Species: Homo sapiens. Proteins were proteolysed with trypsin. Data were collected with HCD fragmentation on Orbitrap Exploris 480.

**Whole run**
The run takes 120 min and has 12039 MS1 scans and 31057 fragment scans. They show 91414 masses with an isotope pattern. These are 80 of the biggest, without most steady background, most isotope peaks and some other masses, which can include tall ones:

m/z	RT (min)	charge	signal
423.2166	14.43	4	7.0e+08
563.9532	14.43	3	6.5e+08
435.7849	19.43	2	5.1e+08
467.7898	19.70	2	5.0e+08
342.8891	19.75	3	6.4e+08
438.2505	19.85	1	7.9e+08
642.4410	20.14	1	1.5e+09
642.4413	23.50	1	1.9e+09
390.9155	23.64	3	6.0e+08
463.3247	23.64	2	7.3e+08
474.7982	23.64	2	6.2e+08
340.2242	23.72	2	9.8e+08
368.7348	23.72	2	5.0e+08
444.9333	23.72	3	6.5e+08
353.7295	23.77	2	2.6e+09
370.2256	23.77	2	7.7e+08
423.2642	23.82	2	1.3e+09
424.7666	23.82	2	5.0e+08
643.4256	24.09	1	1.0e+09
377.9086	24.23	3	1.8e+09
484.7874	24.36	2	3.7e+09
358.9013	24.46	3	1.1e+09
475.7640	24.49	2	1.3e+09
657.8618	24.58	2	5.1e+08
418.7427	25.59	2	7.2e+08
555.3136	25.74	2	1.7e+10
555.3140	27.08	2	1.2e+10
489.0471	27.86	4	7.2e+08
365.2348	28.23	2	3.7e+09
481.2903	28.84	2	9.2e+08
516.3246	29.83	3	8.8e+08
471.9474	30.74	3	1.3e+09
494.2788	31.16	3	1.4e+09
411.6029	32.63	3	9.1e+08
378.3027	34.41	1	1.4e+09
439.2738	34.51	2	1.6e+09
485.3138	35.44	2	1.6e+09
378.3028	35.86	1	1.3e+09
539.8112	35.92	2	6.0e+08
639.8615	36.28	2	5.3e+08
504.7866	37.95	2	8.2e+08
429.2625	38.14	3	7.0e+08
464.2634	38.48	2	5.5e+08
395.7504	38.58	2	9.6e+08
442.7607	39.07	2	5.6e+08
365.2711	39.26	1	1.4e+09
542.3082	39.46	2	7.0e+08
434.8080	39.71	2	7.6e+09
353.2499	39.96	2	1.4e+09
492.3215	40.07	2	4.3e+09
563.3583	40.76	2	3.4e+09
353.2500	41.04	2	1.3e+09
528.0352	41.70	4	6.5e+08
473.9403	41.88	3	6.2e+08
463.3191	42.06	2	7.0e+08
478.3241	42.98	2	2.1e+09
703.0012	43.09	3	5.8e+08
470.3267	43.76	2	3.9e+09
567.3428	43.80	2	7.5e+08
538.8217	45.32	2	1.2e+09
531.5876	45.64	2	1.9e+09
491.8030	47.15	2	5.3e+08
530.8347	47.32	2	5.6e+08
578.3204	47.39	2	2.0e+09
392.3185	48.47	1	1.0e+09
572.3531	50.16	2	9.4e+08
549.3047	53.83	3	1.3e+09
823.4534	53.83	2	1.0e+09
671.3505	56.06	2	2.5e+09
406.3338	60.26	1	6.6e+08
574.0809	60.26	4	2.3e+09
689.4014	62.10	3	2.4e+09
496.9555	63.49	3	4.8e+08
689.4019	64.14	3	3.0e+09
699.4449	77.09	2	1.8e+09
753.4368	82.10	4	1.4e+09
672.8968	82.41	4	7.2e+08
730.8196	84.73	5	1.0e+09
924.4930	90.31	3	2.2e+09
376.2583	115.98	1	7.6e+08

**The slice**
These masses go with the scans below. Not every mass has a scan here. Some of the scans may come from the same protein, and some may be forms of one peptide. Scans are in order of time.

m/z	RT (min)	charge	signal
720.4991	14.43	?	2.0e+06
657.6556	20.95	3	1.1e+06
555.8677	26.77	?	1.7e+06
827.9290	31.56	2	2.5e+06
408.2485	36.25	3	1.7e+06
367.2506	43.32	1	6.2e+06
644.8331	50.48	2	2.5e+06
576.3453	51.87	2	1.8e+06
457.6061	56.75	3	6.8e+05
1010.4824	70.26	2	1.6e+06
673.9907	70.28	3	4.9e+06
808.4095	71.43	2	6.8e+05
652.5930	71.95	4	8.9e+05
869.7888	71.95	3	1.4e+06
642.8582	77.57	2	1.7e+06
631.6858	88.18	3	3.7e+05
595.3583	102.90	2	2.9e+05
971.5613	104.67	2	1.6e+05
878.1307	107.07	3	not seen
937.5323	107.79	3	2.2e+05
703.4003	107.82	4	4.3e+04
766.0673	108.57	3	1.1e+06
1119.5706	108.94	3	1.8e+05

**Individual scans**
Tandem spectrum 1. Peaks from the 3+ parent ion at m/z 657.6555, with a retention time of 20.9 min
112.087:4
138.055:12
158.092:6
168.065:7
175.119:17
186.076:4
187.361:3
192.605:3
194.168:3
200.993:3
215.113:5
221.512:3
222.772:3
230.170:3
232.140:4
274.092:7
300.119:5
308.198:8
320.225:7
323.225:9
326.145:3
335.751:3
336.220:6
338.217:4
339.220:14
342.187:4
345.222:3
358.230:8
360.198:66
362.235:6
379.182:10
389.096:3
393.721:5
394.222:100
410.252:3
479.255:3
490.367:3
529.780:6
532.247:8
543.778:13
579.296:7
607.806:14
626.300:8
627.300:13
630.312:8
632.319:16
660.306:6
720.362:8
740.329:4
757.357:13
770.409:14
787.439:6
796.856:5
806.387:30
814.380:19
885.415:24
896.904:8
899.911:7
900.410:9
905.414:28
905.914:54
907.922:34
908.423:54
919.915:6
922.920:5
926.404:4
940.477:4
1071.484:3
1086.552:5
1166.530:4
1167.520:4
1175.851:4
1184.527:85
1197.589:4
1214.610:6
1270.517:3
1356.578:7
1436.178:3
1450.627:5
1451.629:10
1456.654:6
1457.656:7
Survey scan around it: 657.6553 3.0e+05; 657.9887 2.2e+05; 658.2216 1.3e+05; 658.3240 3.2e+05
Likeliest peptide: [TMTpro]-GPRGDP[Oxidation]GEAGPQGDQGR [good, 90%]
Identified fragments: 112.087 is imm. R-NH3 | 158.092 is y1-NH3 | 175.119 is y1 | 215.113 is y2-NH3 | 232.140 is y2 | 300.119 is int P[Oxidation]GE | 308.198 is b3++ | 342.187 is y3-H2O | 360.198 is y3 | 362.235 is b1 | 379.182 is y7++ | 394.222 is b5++ | 479.255 is b7++ | 532.247 is y5 | 543.778 is b8++ | 579.296 is b9++ | 607.806 is b10++ | 660.306 is y6 | 720.362 is b12++ | 740.329 is y7-NH3 | 757.357 is y7 | 770.409 is b5-NH3 | 787.439 is b5 | 796.856 is y16-NH3++ | 806.387 is b14++ | 814.380 is y8 | 885.415 is y9 | 940.477 is b7-NH3 | 1071.484 is y11 | 1086.552 is b8 | 1184.527 is y12 | 1197.589 is b10-NH3 | 1214.610 is b10 | 1356.578 is y14

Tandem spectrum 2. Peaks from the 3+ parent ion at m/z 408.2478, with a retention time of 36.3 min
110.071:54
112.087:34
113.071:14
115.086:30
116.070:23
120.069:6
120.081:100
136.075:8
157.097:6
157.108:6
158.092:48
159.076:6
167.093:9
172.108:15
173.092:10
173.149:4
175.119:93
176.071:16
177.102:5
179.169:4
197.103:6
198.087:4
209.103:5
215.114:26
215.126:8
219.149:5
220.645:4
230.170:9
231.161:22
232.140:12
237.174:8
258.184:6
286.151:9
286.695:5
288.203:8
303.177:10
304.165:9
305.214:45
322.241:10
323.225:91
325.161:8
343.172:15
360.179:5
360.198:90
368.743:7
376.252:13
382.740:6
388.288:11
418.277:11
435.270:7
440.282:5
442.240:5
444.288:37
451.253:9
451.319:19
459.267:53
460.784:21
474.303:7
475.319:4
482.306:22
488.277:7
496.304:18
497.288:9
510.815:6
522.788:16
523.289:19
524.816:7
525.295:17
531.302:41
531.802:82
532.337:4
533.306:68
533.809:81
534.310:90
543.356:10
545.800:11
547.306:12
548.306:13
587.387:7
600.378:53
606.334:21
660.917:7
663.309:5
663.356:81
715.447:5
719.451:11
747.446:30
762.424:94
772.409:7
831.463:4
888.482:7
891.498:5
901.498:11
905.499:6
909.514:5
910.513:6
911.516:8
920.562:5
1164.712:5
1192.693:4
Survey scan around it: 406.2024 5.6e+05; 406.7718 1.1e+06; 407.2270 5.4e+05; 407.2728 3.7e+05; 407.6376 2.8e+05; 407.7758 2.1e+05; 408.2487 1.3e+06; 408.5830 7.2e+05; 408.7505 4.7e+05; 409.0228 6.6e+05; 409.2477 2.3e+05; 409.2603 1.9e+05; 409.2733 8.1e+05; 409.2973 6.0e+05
Likeliest peptide: [TMTpro]-RVGFVGAGR [firm, 99%]
Identified fragments: 112.087 is imm. R-NH3 | 120.081 is imm. F | 157.097 is int VG | 157.108 is y1-H2O | 158.092 is y1-NH3 | 175.119 is y1 | 215.114 is y2-NH3 | 231.161 is b1++ | 232.140 is y2 | 286.151 is y3-NH3 | 303.177 is y3 | 304.165 is int VGF | 305.214 is cleaved tag | 343.172 is y4-NH3 | 360.198 is y4 | 382.740 is b4++ | 442.240 is y5-NH3 | 459.267 is y5 | 460.784 is b6++ | 496.304 is b7++ | 524.816 is b8++ | 543.356 is b2-NH3 | 600.378 is b3-NH3 | 606.334 is y6 | 663.356 is y7 | 747.446 is b4-NH3 | 762.424 is y8 | 920.562 is b6

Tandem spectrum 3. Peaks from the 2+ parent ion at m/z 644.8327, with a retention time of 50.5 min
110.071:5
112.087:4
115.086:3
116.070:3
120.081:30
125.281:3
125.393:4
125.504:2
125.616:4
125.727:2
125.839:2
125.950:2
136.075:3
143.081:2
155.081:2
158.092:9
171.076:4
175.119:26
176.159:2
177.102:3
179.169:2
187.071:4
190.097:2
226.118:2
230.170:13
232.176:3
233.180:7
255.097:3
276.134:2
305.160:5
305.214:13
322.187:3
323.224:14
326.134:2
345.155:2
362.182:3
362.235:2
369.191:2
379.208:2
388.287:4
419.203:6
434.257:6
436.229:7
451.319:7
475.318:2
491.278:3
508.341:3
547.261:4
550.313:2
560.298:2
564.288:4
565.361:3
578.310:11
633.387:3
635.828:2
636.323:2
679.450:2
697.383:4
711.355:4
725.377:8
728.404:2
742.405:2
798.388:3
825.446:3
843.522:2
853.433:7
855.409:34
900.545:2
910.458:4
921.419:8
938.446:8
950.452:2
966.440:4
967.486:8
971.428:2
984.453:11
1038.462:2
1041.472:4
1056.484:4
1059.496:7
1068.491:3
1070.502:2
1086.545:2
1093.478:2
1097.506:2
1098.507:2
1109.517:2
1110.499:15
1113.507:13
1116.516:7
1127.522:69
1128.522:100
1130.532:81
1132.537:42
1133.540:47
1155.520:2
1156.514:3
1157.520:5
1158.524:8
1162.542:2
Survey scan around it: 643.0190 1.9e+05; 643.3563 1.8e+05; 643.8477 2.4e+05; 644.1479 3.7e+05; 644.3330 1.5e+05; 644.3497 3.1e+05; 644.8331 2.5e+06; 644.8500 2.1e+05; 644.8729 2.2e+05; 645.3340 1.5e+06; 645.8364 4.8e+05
Likeliest peptide: no peptide assigned

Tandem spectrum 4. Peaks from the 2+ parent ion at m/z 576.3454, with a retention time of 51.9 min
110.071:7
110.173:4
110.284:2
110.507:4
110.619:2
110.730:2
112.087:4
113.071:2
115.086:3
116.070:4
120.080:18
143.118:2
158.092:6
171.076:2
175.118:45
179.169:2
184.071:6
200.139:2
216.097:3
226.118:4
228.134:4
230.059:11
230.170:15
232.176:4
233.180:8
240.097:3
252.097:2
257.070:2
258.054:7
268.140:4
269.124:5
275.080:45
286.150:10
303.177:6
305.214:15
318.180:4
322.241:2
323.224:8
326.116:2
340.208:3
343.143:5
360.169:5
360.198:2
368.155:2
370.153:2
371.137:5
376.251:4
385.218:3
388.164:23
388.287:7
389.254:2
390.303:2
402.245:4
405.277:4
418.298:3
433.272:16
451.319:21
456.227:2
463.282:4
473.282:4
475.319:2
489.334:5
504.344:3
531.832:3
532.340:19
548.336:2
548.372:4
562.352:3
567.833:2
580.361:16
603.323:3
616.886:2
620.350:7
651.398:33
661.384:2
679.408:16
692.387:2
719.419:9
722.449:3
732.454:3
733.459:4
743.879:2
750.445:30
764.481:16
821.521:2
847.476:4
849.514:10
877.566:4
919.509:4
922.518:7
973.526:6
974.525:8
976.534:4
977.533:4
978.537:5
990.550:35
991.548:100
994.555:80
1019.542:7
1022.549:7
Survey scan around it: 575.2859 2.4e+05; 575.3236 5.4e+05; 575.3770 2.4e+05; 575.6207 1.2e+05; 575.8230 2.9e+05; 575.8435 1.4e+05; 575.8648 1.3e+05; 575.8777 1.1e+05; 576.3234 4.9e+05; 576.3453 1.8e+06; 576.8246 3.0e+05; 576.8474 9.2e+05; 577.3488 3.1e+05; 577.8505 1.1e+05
Likeliest peptide: [TMTpro]-QVFAVQR [firm, 99%]
Identified fragments: 112.087 is imm. R-NH3 | 120.080 is imm. F | 158.092 is y1-NH3 | 175.118 is y1 | 286.150 is y2-NH3 | 303.177 is y2 | 305.214 is cleaved tag | 318.180 is int VFA | 385.218 is y3-NH3 | 402.245 is y3 | 405.277 is a1 | 433.272 is b1 | 473.282 is y4 | 504.344 is a2 | 532.340 is b2 | 567.833 is prec-NH3++ | 603.323 is y5-NH3 | 620.350 is y5 | 679.408 is b3 | 719.419 is y6 | 722.449 is a4 | 750.445 is b4 | 821.521 is a5 | 849.514 is b5

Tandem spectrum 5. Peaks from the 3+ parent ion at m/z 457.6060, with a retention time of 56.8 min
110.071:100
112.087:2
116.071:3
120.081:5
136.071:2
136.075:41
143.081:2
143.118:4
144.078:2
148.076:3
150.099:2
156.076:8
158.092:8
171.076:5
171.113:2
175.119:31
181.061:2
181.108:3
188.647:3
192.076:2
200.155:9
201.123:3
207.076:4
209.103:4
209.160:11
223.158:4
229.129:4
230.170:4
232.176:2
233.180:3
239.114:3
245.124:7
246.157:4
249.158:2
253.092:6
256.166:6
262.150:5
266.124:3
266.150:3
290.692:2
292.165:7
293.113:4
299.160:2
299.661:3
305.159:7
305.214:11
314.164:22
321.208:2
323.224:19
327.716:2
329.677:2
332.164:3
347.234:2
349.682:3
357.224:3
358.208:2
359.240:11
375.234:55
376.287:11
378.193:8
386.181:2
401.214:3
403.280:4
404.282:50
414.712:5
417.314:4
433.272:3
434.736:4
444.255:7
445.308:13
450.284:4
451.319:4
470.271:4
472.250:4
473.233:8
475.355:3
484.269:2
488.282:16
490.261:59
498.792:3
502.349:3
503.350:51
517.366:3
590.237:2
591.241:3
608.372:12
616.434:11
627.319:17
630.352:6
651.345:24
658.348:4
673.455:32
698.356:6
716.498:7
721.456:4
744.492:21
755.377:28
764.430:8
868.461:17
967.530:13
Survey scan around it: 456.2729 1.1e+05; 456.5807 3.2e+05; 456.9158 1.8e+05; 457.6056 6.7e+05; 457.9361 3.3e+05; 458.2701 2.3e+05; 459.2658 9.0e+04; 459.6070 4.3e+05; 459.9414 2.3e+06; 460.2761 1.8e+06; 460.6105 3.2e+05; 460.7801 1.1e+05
Likeliest peptide: [TMTpro]-VVLGAHN[Deamidated]LSR [firm, 99%]
Identified fragments: 110.071 is imm. H | 112.087 is imm. R-NH3 | 143.118 is int LG-CO | 158.092 is y1-NH3 | 171.113 is int LG | 175.119 is y1 | 181.108 is int AH-CO | 201.123 is int LS | 209.103 is int AH | 245.124 is y2-NH3 | 253.092 is int HN[Deamidated] | 262.150 is y2 | 266.124 is int GAH | 305.159 is y5-H2O++ | 305.214 is cleaved tag | 314.164 is y5++ | 349.682 is y6++ | 357.224 is y3-H2O | 358.208 is y3-NH3 | 375.234 is y3 | 376.287 is a1 | 378.193 is y7++ | 404.282 is b1 | 434.736 is y8++ | 472.250 is y4-H2O | 473.233 is y4-NH3 | 475.355 is a2 | 484.269 is y9++ | 490.261 is y4 | 498.792 is b7++ | 503.350 is b2 | 616.434 is b3 | 627.319 is y5 | 673.455 is b4 | 698.356 is y6 | 716.498 is a5 | 744.492 is b5 | 755.377 is y7 | 868.461 is y8 | 967.530 is y9

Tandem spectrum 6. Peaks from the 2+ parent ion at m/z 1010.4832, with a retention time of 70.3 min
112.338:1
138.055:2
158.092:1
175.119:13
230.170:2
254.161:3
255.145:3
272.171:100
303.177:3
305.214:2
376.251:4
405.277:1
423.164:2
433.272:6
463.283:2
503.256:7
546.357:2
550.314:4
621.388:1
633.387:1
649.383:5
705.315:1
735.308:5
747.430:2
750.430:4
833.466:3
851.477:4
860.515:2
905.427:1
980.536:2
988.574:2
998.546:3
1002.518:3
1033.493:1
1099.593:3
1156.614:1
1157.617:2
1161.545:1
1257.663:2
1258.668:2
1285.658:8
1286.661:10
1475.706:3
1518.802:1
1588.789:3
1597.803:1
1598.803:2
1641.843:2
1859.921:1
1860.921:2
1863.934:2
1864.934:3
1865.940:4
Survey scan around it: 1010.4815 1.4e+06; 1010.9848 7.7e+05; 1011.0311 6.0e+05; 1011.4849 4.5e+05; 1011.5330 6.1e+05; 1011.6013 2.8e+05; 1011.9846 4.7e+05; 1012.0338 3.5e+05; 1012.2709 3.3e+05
Likeliest peptide: [TMTpro]-ASSVTTFTGEPNTC[Trioxidation]PR [good, 90%]
Identified fragments: 158.092 is y1-NH3 | 175.119 is y1 | 254.161 is y2-H2O | 255.145 is y2-NH3 | 272.171 is y2 | 305.214 is cleaved tag | 376.251 is b1 | 423.164 is y3 | 463.283 is b2 | 550.314 is b3 | 621.388 is a4 | 649.383 is b4 | 735.308 is y6 | 750.430 is b5 | 833.466 is b6-H2O | 851.477 is b6 | 980.536 is b7-H2O | 998.546 is b7 | 1099.593 is b8 | 1156.614 is b9 | 1157.617 is b9 isotope | 1257.663 is a10 | 1258.668 is a10 isotope | 1285.658 is b10 | 1286.661 is b10 isotope | 1597.803 is b13

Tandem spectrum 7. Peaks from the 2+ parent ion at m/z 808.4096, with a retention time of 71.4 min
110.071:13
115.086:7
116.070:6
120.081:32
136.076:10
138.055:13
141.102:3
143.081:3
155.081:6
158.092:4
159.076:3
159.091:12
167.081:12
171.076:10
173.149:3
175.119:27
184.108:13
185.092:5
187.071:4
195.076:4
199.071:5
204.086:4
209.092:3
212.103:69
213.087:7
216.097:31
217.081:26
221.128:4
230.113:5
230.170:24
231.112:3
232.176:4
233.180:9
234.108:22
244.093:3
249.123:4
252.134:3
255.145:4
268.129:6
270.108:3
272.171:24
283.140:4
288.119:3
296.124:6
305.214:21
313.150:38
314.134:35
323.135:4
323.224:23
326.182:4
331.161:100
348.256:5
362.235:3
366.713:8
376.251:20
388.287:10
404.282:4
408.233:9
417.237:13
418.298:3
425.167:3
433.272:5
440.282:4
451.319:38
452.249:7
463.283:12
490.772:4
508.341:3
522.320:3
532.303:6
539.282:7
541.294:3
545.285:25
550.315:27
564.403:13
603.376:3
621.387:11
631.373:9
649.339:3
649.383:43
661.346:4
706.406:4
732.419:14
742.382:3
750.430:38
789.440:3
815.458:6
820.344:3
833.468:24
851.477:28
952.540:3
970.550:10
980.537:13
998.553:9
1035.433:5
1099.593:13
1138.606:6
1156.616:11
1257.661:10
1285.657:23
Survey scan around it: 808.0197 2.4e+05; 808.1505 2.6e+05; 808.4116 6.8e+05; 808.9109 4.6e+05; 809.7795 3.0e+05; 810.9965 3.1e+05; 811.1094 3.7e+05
Against scan 6, this peptide measures about 404.15 Da lighter. Recurring here: that scan's b3, b4, b5, b6, b7, b8, b9 and b10. Shifted by that mass: that scan's y6 to 331.161 (y3 here).
Likeliest peptide: [TMTpro]-ASSVTTFTGEPNT [firm, 99%]
Identified fragments: 120.081 is imm. F | 159.076 is int TG | 184.108 is int PN-CO | 187.071 is int GE | 212.103 is int PN | 216.097 is y2-H2O | 217.081 is y2-NH3 | 221.128 is int TF-CO | 231.112 is int TF-H2O | 234.108 is y2 | 249.123 is int TF | 270.108 is int TGE-H2O | 288.119 is int TGE | 305.214 is cleaved tag | 313.150 is y3-H2O | 314.134 is y3-NH3 | 331.161 is y3 | 348.256 is a1 | 376.251 is b1 | 463.283 is b2 | 522.320 is a3 | 532.303 is b3-H2O | 550.315 is b3 | 621.387 is a4 | 631.373 is b4-H2O | 649.383 is b4 | 732.419 is b5-H2O | 750.430 is b5 | 833.468 is b6-H2O | 851.477 is b6 | 970.550 is a7 | 980.537 is b7-H2O | 998.553 is b7 | 1099.593 is b8 | 1138.606 is b9-H2O | 1156.616 is b9 | 1257.661 is a10 | 1285.657 is b10

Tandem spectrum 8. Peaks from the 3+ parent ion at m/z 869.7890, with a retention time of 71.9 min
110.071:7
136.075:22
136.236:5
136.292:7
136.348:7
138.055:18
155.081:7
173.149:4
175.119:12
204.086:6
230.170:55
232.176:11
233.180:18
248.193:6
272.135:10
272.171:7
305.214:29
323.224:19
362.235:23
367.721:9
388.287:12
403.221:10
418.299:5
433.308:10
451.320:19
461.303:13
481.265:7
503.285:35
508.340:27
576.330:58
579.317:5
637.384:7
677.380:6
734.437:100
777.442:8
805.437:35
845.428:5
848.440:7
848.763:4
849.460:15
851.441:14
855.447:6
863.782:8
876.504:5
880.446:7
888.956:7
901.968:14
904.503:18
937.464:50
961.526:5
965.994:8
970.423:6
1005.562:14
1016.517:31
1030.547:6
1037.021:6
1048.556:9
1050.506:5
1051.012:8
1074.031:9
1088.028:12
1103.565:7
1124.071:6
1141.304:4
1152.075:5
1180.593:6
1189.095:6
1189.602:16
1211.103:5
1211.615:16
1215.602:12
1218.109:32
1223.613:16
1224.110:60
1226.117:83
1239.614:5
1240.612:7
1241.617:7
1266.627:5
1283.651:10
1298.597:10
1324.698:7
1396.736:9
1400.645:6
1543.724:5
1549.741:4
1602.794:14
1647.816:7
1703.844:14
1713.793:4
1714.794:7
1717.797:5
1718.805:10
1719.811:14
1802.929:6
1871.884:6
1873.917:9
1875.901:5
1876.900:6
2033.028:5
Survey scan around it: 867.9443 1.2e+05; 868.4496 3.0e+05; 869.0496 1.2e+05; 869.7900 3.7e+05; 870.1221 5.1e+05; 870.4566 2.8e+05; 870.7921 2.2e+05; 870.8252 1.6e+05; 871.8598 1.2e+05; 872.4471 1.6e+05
Likeliest peptide: [TMTpro]-GVN[Deamidated]TGAVGSYIYDRDPEGK[TMTpro] [firm, 99%]
Identified fragments: 136.075 is imm. Y | 272.135 is int DR | 305.214 is cleaved tag | 362.235 is b1 | 367.721 is y4++ | 433.308 is a2 | 451.320 is y1 | 461.303 is b2 | 503.285 is y6++ | 508.340 is y2 | 576.330 is b3 | 637.384 is y3 | 677.380 is b4 | 734.437 is y4 | 777.442 is a6 | 805.437 is b6 | 849.460 is y5 | 863.782 is prec-H2O+++ | 876.504 is a7 | 901.968 is y13++ | 904.503 is b7 | 937.464 is b15++ | 961.526 is b8 | 965.994 is y15++ | 1005.562 is y6 | 1016.517 is y16++ | 1030.547 is b9-H2O | 1048.556 is b9 | 1050.506 is b17++ | 1051.012 is b17++ isotope | 1074.031 is y17++ | 1103.565 is y7-NH3 | 1211.615 is b10 | 1266.627 is y8-NH3 | 1283.651 is y8 | 1324.698 is b11 | 1396.736 is y9 | 1602.794 is b13 | 1703.844 is y12 | 1802.929 is y13 | 1873.917 is b15

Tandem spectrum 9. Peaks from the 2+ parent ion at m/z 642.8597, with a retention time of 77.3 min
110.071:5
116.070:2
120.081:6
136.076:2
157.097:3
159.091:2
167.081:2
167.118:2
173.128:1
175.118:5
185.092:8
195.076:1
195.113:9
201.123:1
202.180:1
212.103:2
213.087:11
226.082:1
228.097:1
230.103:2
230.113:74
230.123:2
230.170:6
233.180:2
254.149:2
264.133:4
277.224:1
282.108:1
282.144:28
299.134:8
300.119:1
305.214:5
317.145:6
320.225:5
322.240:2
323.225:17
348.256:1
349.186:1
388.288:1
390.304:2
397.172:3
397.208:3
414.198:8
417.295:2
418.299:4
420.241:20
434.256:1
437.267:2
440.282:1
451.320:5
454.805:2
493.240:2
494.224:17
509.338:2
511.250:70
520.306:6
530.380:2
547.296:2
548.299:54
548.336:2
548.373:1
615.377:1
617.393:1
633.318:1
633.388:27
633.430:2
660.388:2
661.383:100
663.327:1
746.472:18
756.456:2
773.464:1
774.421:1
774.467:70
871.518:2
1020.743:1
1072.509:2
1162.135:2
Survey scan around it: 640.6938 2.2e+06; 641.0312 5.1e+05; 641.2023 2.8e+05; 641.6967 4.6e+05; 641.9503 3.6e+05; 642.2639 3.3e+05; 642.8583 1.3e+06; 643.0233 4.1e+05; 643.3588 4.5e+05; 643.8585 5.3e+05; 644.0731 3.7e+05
Likeliest peptide: [TMTpro]-DQLLPPSPN [firm, 99%]
Identified fragments: 157.097 is int PS-CO | 167.081 is int PS-H2O | 167.118 is int PP-CO | 185.092 is int PS | 195.113 is int PP | 212.103 is y2-H2O | 213.087 is y2-NH3 | 230.113 is y2 | 264.133 is int PPS-H2O | 282.144 is int PPS | 299.134 is y3-H2O | 300.119 is y3-NH3 | 305.214 is cleaved tag | 317.145 is y3 | 397.172 is y4-NH3 | 414.198 is y4 | 420.241 is b1 | 493.240 is y5-H2O | 494.224 is y5-NH3 | 511.250 is y5 | 520.306 is a2 | 548.299 is b2 | 633.388 is a3 | 661.383 is b3 | 746.472 is a4 | 756.456 is b4-H2O | 774.467 is b4 | 871.518 is b5

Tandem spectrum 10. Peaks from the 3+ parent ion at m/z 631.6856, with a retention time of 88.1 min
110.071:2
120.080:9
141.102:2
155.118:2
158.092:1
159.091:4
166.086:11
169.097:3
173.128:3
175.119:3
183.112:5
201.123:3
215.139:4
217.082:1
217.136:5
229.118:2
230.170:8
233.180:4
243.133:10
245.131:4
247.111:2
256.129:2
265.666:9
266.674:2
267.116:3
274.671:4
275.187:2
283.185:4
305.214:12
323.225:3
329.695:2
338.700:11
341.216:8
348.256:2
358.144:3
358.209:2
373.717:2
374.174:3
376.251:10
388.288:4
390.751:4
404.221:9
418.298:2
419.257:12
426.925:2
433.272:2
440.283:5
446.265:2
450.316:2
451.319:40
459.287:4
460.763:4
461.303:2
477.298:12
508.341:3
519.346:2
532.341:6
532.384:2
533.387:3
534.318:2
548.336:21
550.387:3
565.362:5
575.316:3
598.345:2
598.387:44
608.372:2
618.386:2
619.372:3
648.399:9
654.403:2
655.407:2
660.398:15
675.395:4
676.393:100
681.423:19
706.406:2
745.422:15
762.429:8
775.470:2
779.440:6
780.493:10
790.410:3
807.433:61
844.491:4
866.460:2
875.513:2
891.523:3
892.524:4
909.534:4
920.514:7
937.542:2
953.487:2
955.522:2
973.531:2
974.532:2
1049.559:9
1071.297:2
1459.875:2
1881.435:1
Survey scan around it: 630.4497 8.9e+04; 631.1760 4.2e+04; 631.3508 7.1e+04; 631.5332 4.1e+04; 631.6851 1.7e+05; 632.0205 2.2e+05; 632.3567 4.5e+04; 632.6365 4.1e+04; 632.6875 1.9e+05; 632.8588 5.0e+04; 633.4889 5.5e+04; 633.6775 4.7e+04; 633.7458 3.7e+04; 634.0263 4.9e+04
Likeliest peptide: [TMTpro]-ATAQMLEVM[Oxidation]FK[TMTpro] [firm, 99%]
Identified fragments: 120.080 is imm. F | 201.123 is int EV-CO | 215.139 is int LE-CO | 217.136 is int ML-CO | 229.118 is int EV | 243.133 is int LE | 245.131 is int ML | 247.111 is int VM[Oxidation] | 305.214 is cleaved tag | 348.256 is a1 | 374.174 is int MLE | 376.251 is b1 | 451.319 is y1 | 459.287 is b2-H2O | 477.298 is b2 | 548.336 is b3 | 598.387 is y2 | 648.399 is a4 | 676.393 is b4 | 681.423 is y3-CH4SO | 745.422 is y3 | 779.440 is a5 | 780.493 is y4-CH4SO | 790.410 is b5-NH3 | 807.433 is b5 | 844.491 is y4 | 892.524 is a6 | 909.534 is y5-CH4SO | 920.514 is b6 | 955.522 is y5-H2O | 973.531 is y5 | 974.532 is y5 isotope | 1049.559 is b7

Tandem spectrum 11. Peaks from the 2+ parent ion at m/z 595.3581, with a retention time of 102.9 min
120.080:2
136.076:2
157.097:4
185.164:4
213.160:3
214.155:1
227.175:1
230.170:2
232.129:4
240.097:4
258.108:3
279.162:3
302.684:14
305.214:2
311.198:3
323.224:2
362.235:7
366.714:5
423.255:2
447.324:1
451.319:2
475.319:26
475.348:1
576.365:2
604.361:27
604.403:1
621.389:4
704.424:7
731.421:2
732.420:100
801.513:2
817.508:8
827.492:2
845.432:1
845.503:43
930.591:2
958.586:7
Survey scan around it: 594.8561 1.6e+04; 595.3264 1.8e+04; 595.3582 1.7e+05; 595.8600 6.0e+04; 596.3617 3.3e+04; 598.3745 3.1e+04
Likeliest peptide: [TMTpro]-GLEQLLVGG [firm, 99%]
Identified fragments: 157.097 is int VG | 185.164 is int LV-CO | 213.160 is int LV | 227.175 is int LL | 232.129 is y3 | 240.097 is int EQ-H2O | 258.108 is int EQ | 305.214 is cleaved tag | 362.235 is b1 | 447.324 is a2 | 475.319 is b2 | 576.365 is a3 | 604.361 is b3 | 704.424 is a4 | 732.420 is b4 | 817.508 is a5 | 827.492 is b5-H2O | 845.503 is b5 | 930.591 is a6 | 958.586 is b6

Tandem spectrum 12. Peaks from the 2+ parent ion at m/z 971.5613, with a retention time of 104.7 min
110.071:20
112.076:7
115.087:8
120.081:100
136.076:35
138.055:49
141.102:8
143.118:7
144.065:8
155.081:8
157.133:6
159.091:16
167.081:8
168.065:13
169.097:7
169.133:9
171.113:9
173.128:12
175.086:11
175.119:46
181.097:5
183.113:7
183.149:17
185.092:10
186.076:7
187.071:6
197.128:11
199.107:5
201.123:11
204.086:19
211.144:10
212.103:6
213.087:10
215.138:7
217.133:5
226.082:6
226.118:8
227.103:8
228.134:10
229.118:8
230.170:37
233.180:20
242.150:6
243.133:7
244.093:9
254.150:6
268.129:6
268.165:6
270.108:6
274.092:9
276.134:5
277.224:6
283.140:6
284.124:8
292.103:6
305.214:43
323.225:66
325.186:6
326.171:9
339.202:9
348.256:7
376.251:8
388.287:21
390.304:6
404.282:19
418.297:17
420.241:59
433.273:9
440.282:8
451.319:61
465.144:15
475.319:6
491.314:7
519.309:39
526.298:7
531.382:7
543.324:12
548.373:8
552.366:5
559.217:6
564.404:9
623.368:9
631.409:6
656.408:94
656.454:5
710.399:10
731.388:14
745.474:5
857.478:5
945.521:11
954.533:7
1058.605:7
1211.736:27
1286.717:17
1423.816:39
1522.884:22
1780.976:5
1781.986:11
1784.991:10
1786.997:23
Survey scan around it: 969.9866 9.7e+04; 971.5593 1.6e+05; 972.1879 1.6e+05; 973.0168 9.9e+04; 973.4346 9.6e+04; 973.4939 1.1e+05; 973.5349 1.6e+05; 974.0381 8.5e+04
Likeliest peptide: [TMTpro]-DVPDLTLIDLPGITR [firm, 99%]
Identified fragments: 175.119 is y1 | 268.165 is int LPG | 305.214 is cleaved tag | 326.171 is int PDL | 420.241 is b1 | 491.314 is a2 | 519.309 is b2 | 526.298 is y5-NH3 | 543.324 is y5 | 656.408 is y6 | 731.388 is b4 | 945.521 is b6 | 1058.605 is b7 | 1211.736 is y11 | 1286.717 is b9 | 1423.816 is y13 | 1522.884 is y14

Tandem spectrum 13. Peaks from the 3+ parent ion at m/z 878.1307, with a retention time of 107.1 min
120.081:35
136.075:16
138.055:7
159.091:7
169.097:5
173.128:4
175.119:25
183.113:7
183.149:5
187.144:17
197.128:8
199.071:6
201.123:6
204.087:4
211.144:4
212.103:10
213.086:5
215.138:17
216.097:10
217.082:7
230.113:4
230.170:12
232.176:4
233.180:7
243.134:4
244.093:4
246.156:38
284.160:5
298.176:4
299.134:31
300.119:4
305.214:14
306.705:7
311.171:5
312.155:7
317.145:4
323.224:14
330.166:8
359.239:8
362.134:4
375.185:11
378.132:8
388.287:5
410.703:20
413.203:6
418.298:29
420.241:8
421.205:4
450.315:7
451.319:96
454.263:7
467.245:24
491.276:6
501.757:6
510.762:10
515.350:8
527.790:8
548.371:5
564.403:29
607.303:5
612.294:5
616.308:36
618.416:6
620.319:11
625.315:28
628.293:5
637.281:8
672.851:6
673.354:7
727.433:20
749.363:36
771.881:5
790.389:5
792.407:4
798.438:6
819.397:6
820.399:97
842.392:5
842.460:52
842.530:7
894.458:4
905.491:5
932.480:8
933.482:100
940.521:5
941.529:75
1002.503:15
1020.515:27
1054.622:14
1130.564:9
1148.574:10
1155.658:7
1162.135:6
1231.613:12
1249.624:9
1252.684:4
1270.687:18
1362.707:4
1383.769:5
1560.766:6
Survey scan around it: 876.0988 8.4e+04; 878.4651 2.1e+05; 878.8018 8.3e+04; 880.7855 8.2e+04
Likeliest peptide: [TMTpro]-DAEEAISQTIDTIVDM[Dioxidation]IK[TMTpro] [good, 90%]
Identified fragments: 173.128 is int IS-CO | 183.113 is int IS-H2O | 187.144 is int TI-CO | 197.128 is int TI-H2O | 199.071 is int DT-H2O | 201.123 is int IS | 212.103 is int QT-H2O | 215.138 is int TI | 216.097 is int SQ | 217.082 is int DT | 230.113 is int QT | 299.134 is int SQT-H2O | 305.214 is cleaved tag | 312.155 is int TID-H2O | 317.145 is int SQT | 330.166 is int TID | 378.132 is int VDM[Dioxidation] | 420.241 is b1 | 451.319 is y1 | 491.276 is b2 | 564.403 is y2 | 620.319 is b3 | 727.433 is y3 | 749.363 is b4 | 792.407 is a5 | 820.399 is b5 | 842.460 is y4 | 905.491 is a6 | 933.482 is b6 | 941.529 is y5 | 1002.503 is b7-H2O | 1020.515 is b7 | 1054.622 is y6 | 1130.564 is b8-H2O | 1148.574 is b8 | 1155.658 is y7 | 1231.613 is b9-H2O | 1249.624 is b9 | 1252.684 is y8-H2O | 1270.687 is y8 | 1362.707 is b10 | 1383.769 is y9 | 1560.766 is b12-H2O

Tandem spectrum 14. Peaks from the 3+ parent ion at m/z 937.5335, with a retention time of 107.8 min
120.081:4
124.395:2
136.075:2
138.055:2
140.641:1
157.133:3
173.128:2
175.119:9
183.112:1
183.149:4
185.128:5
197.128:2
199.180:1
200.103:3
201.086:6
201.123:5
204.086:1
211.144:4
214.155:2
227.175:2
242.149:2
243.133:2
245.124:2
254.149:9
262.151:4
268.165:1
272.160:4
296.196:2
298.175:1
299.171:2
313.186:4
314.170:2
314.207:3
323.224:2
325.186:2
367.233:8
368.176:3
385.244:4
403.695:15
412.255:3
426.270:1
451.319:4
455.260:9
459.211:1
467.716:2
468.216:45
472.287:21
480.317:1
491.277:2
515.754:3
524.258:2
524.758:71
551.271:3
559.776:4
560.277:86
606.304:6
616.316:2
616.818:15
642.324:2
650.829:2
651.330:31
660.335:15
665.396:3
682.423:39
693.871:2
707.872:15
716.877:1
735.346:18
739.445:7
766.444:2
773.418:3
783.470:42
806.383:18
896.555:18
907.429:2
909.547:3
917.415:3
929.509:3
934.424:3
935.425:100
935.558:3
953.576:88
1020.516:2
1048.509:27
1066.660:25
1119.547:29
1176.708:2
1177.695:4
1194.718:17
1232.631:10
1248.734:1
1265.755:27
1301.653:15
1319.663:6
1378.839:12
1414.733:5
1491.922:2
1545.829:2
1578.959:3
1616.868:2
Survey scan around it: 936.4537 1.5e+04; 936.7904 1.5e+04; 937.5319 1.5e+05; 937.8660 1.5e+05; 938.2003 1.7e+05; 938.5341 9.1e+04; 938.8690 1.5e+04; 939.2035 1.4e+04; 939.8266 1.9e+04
Likeliest peptide: [TMTpro]-GEDEAELALSLLAQLGITPLPLSR [firm, 99%]
Identified fragments: 157.133 is int LA-CO | 173.128 is int LS-CO | 175.119 is y1 | 183.112 is int LS-H2O | 183.149 is int PL-CO | 185.128 is int LA | 199.180 is int LL-CO | 200.103 is int AQ | 201.086 is int EA | 201.123 is int LS | 211.144 is int PL | 214.155 is int QL-CO | 227.175 is int LL | 242.149 is int QL | 243.133 is int EL | 245.124 is y2-NH3 | 254.149 is int ALS-H2O | 262.151 is y2 | 272.160 is int ALS | 296.196 is int LSL-H2O | 298.175 is int PLS | 299.171 is int QLG | 313.186 is int LAQ | 314.170 is int AEL | 314.207 is int LSL | 385.244 is int LALS | 412.255 is int QLGI | 426.270 is int LLAQ | 455.260 is y4-NH3 | 472.287 is y4 | 491.277 is b2 | 606.304 is b3 | 665.396 is y6-NH3 | 682.423 is y6 | 735.346 is b4 | 766.444 is y7-NH3 | 783.470 is y7 | 806.383 is b5 | 896.555 is y8 | 907.429 is a6 | 917.415 is b6-H2O | 935.425 is b6 | 935.558 is y9-H2O | 953.576 is y9 | 1020.516 is a7 | 1048.509 is b7 | 1066.660 is y10 | 1119.547 is b8 | 1176.708 is y11-H2O | 1177.695 is y11-NH3 | 1194.718 is y11 | 1232.631 is b9 | 1248.734 is y12-NH3 | 1265.755 is y12 | 1301.653 is b10-H2O | 1319.663 is b10 | 1378.839 is y13 | 1414.733 is b11-H2O | 1491.922 is y14 | 1545.829 is b12 | 1578.959 is y15 | 1616.868 is b13

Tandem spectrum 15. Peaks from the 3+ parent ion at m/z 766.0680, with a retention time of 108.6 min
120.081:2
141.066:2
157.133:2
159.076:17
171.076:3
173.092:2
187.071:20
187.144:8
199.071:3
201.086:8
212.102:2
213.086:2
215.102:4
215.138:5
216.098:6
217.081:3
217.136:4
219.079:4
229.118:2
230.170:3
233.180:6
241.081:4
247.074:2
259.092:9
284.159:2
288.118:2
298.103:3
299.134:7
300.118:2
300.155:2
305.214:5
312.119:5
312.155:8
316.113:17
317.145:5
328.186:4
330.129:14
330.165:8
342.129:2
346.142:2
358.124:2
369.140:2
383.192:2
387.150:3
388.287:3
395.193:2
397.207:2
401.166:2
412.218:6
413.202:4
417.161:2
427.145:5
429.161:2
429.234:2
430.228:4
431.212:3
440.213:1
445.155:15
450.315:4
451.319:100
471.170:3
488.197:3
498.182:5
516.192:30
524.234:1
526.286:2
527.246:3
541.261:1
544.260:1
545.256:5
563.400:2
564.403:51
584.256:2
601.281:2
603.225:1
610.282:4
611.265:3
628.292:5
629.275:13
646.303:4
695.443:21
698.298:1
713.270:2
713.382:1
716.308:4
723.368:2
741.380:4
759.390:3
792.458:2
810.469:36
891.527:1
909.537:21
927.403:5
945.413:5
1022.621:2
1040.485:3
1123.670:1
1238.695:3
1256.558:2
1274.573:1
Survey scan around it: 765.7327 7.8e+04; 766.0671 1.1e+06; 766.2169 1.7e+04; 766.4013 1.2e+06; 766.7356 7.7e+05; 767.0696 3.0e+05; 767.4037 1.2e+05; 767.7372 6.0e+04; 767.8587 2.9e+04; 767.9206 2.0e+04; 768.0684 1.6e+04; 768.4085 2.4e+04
Likeliest peptide: DAEEAISQTIDTIVDMIK[TMTpro] [firm, 99%]
Identified fragments: 159.076 is a2 | 173.092 is int AE-CO | 187.071 is b2 | 187.144 is int TI-CO | 199.071 is int DT-H2O | 201.086 is int AE | 215.102 is int VD | 215.138 is int TI | 216.098 is int SQ | 217.081 is int DT | 219.079 is int DM-CO | 229.118 is int ID | 241.081 is int EE-H2O | 247.074 is int DM | 259.092 is int EE | 288.118 is a3 | 298.103 is b3-H2O | 299.134 is int SQT-H2O | 305.214 is cleaved tag | 312.119 is int AEE-H2O | 312.155 is int TID-H2O | 316.113 is b3 | 317.145 is int SQT | 328.186 is int IVD | 330.129 is int AEE | 330.165 is int TID | 346.142 is int VDM | 401.166 is int AEEA | 417.161 is a4 | 427.145 is b4-H2O | 429.234 is int DTIV | 430.228 is int ISQT | 431.212 is int TIDT | 445.155 is b4 | 451.319 is y1 | 488.197 is a5 | 498.182 is b5-H2O | 516.192 is b5 | 564.403 is y2 | 601.281 is a6 | 611.265 is b6-H2O | 629.275 is b6 | 695.443 is y3 | 698.298 is b7-H2O | 716.308 is b7 | 792.458 is y4-H2O | 810.469 is y4 | 891.527 is y5-H2O | 909.537 is y5 | 927.403 is b9-H2O | 945.413 is b9 | 1022.621 is y6 | 1040.485 is b10-H2O | 1123.670 is y7 | 1238.695 is y8 | 1256.558 is b12-H2O | 1274.573 is b12

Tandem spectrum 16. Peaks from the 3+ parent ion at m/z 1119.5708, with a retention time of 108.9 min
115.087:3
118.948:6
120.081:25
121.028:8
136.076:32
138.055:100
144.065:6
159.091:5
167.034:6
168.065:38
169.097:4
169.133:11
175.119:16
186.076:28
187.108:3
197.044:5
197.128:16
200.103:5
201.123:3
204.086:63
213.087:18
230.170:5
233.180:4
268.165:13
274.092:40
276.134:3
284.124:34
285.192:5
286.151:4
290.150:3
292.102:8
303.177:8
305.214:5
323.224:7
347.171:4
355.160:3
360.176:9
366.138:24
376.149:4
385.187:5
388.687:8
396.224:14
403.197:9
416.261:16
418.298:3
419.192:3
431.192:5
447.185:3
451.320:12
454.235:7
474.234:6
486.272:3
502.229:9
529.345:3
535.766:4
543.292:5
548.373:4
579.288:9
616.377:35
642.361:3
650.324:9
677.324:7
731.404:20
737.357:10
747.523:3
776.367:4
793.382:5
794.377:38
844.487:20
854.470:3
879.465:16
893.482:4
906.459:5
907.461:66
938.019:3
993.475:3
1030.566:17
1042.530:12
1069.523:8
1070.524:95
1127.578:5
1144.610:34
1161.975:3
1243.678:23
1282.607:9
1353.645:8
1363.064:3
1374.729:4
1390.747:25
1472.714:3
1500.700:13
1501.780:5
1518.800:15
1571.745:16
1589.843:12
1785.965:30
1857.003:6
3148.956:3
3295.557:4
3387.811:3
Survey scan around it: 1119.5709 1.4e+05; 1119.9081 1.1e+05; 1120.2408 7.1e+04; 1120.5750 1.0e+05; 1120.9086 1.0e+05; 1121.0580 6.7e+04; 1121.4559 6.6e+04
Likeliest peptide: [TMTpro]-GGC[Carbamidomethyl]ASGLYPDAFAPVAQFVNWIDSIIQR [firm, 99%]
Identified fragments: 120.081 is imm. F | 136.076 is imm. Y | 159.091 is imm. W | 169.097 is int AP | 169.133 is int PV-CO | 175.119 is y1 | 197.128 is int PV | 200.103 is int AQ | 201.123 is int SI | 213.087 is int PD | 268.165 is int APV | 276.134 is int QF | 284.124 is int PDA | 286.151 is y2-NH3 | 290.150 is int AFA | 303.177 is y2 | 305.214 is cleaved tag | 347.171 is int AQF | 376.149 is int YPD | 396.224 is int PVAQ | 416.261 is y3 | 431.192 is int PDAF | 447.185 is int YPDA | 502.229 is int WIDS | 529.345 is y4 | 543.292 is int PVAQF | 579.288 is b3 | 616.377 is y5 | 642.361 is int PVAQFV | 650.324 is b4 | 731.404 is y6 | 737.357 is b5 | 776.367 is b6-H2O | 794.377 is b6 | 844.487 is y7 | 879.465 is a7 | 893.482 is y15++ | 907.461 is b7 | 1030.566 is y8 | 1042.530 is a8 | 1070.524 is b8 | 1127.578 is y9-NH3 | 1144.610 is y9 | 1243.678 is y10 | 1282.607 is b10 | 1353.645 is b11 | 1390.747 is y11 | 1472.714 is a12 | 1500.700 is b12 | 1501.780 is y12-NH3 | 1518.800 is y12 | 1571.745 is b13 | 1589.843 is y13 | 1785.965 is y15 | 1857.003 is y16

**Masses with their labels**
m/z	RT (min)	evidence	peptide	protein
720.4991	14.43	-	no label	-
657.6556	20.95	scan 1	[TMTpro]-GPRGDP[Oxidation]GEAGPQGDQGR	COL6A1
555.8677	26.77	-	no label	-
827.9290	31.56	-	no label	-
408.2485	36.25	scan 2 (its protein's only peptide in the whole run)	[TMTpro]-RVGFVGAGR	PYCR3 (rests on one peptide)
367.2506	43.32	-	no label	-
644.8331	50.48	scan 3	no label	-
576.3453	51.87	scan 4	[TMTpro]-QVFAVQR	ELANE
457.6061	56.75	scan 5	[TMTpro]-VVLGAHN[Deamidated]LSR	ELANE
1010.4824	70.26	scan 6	[TMTpro]-ASSVTTFTGEPNTC[Trioxidation]PR	CRIP2
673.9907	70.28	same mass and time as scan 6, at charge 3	[TMTpro]-ASSVTTFTGEPNTC[Trioxidation]PR	CRIP2
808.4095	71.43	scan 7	[TMTpro]-ASSVTTFTGEPNT	CRIP2
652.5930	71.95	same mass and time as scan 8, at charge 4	[TMTpro]-GVN[Deamidated]TGAVGSYIYDRDPEGK[TMTpro]	CRIP2
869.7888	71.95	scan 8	[TMTpro]-GVN[Deamidated]TGAVGSYIYDRDPEGK[TMTpro]	CRIP2
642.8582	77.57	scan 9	[TMTpro]-DQLLPPSPN	COL6A1
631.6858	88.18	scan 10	[TMTpro]-ATAQMLEVM[Oxidation]FK[TMTpro]	LBP
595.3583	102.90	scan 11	[TMTpro]-GLEQLLVGG	COL6A1
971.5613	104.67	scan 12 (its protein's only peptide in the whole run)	[TMTpro]-DVPDLTLIDLPGITR	MX1 (rests on one peptide)
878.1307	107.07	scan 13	[TMTpro]-DAEEAISQTIDTIVDM[Dioxidation]IK[TMTpro]	COL6A1
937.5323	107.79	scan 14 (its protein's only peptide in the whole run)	[TMTpro]-GEDEAELALSLLAQLGITPLPLSR	MAP1S (rests on one peptide)
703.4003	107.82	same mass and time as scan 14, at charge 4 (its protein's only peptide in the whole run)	[TMTpro]-GEDEAELALSLLAQLGITPLPLSR	MAP1S (rests on one peptide)
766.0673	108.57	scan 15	DAEEAISQTIDTIVDMIK[TMTpro]	COL6A1
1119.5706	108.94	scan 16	[TMTpro]-GGC[Carbamidomethyl]ASGLYPDAFAPVAQFVNWIDSIIQR	ELANE

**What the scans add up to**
- Scans 1, 9, 11, 13 and 15: 4 peptides of Collagen alpha-1(VI) chain (COL6A1, P12109). These scans cover residues 136-144, 223-240, 440-456 and 712-720 of its 1028 residues.
- Scans 4, 5 and 16: 3 peptides of Neutrophil elastase (ELANE, P08246). These scans cover residues 82-91, 97-103 and 221-248 of its 267 residues.
- Scans 6, 7 and 8: 3 peptides of Cysteine-rich protein 2 (CRIP2, P52943). These scans cover residues 113-128 and 187-205 of its 208 residues.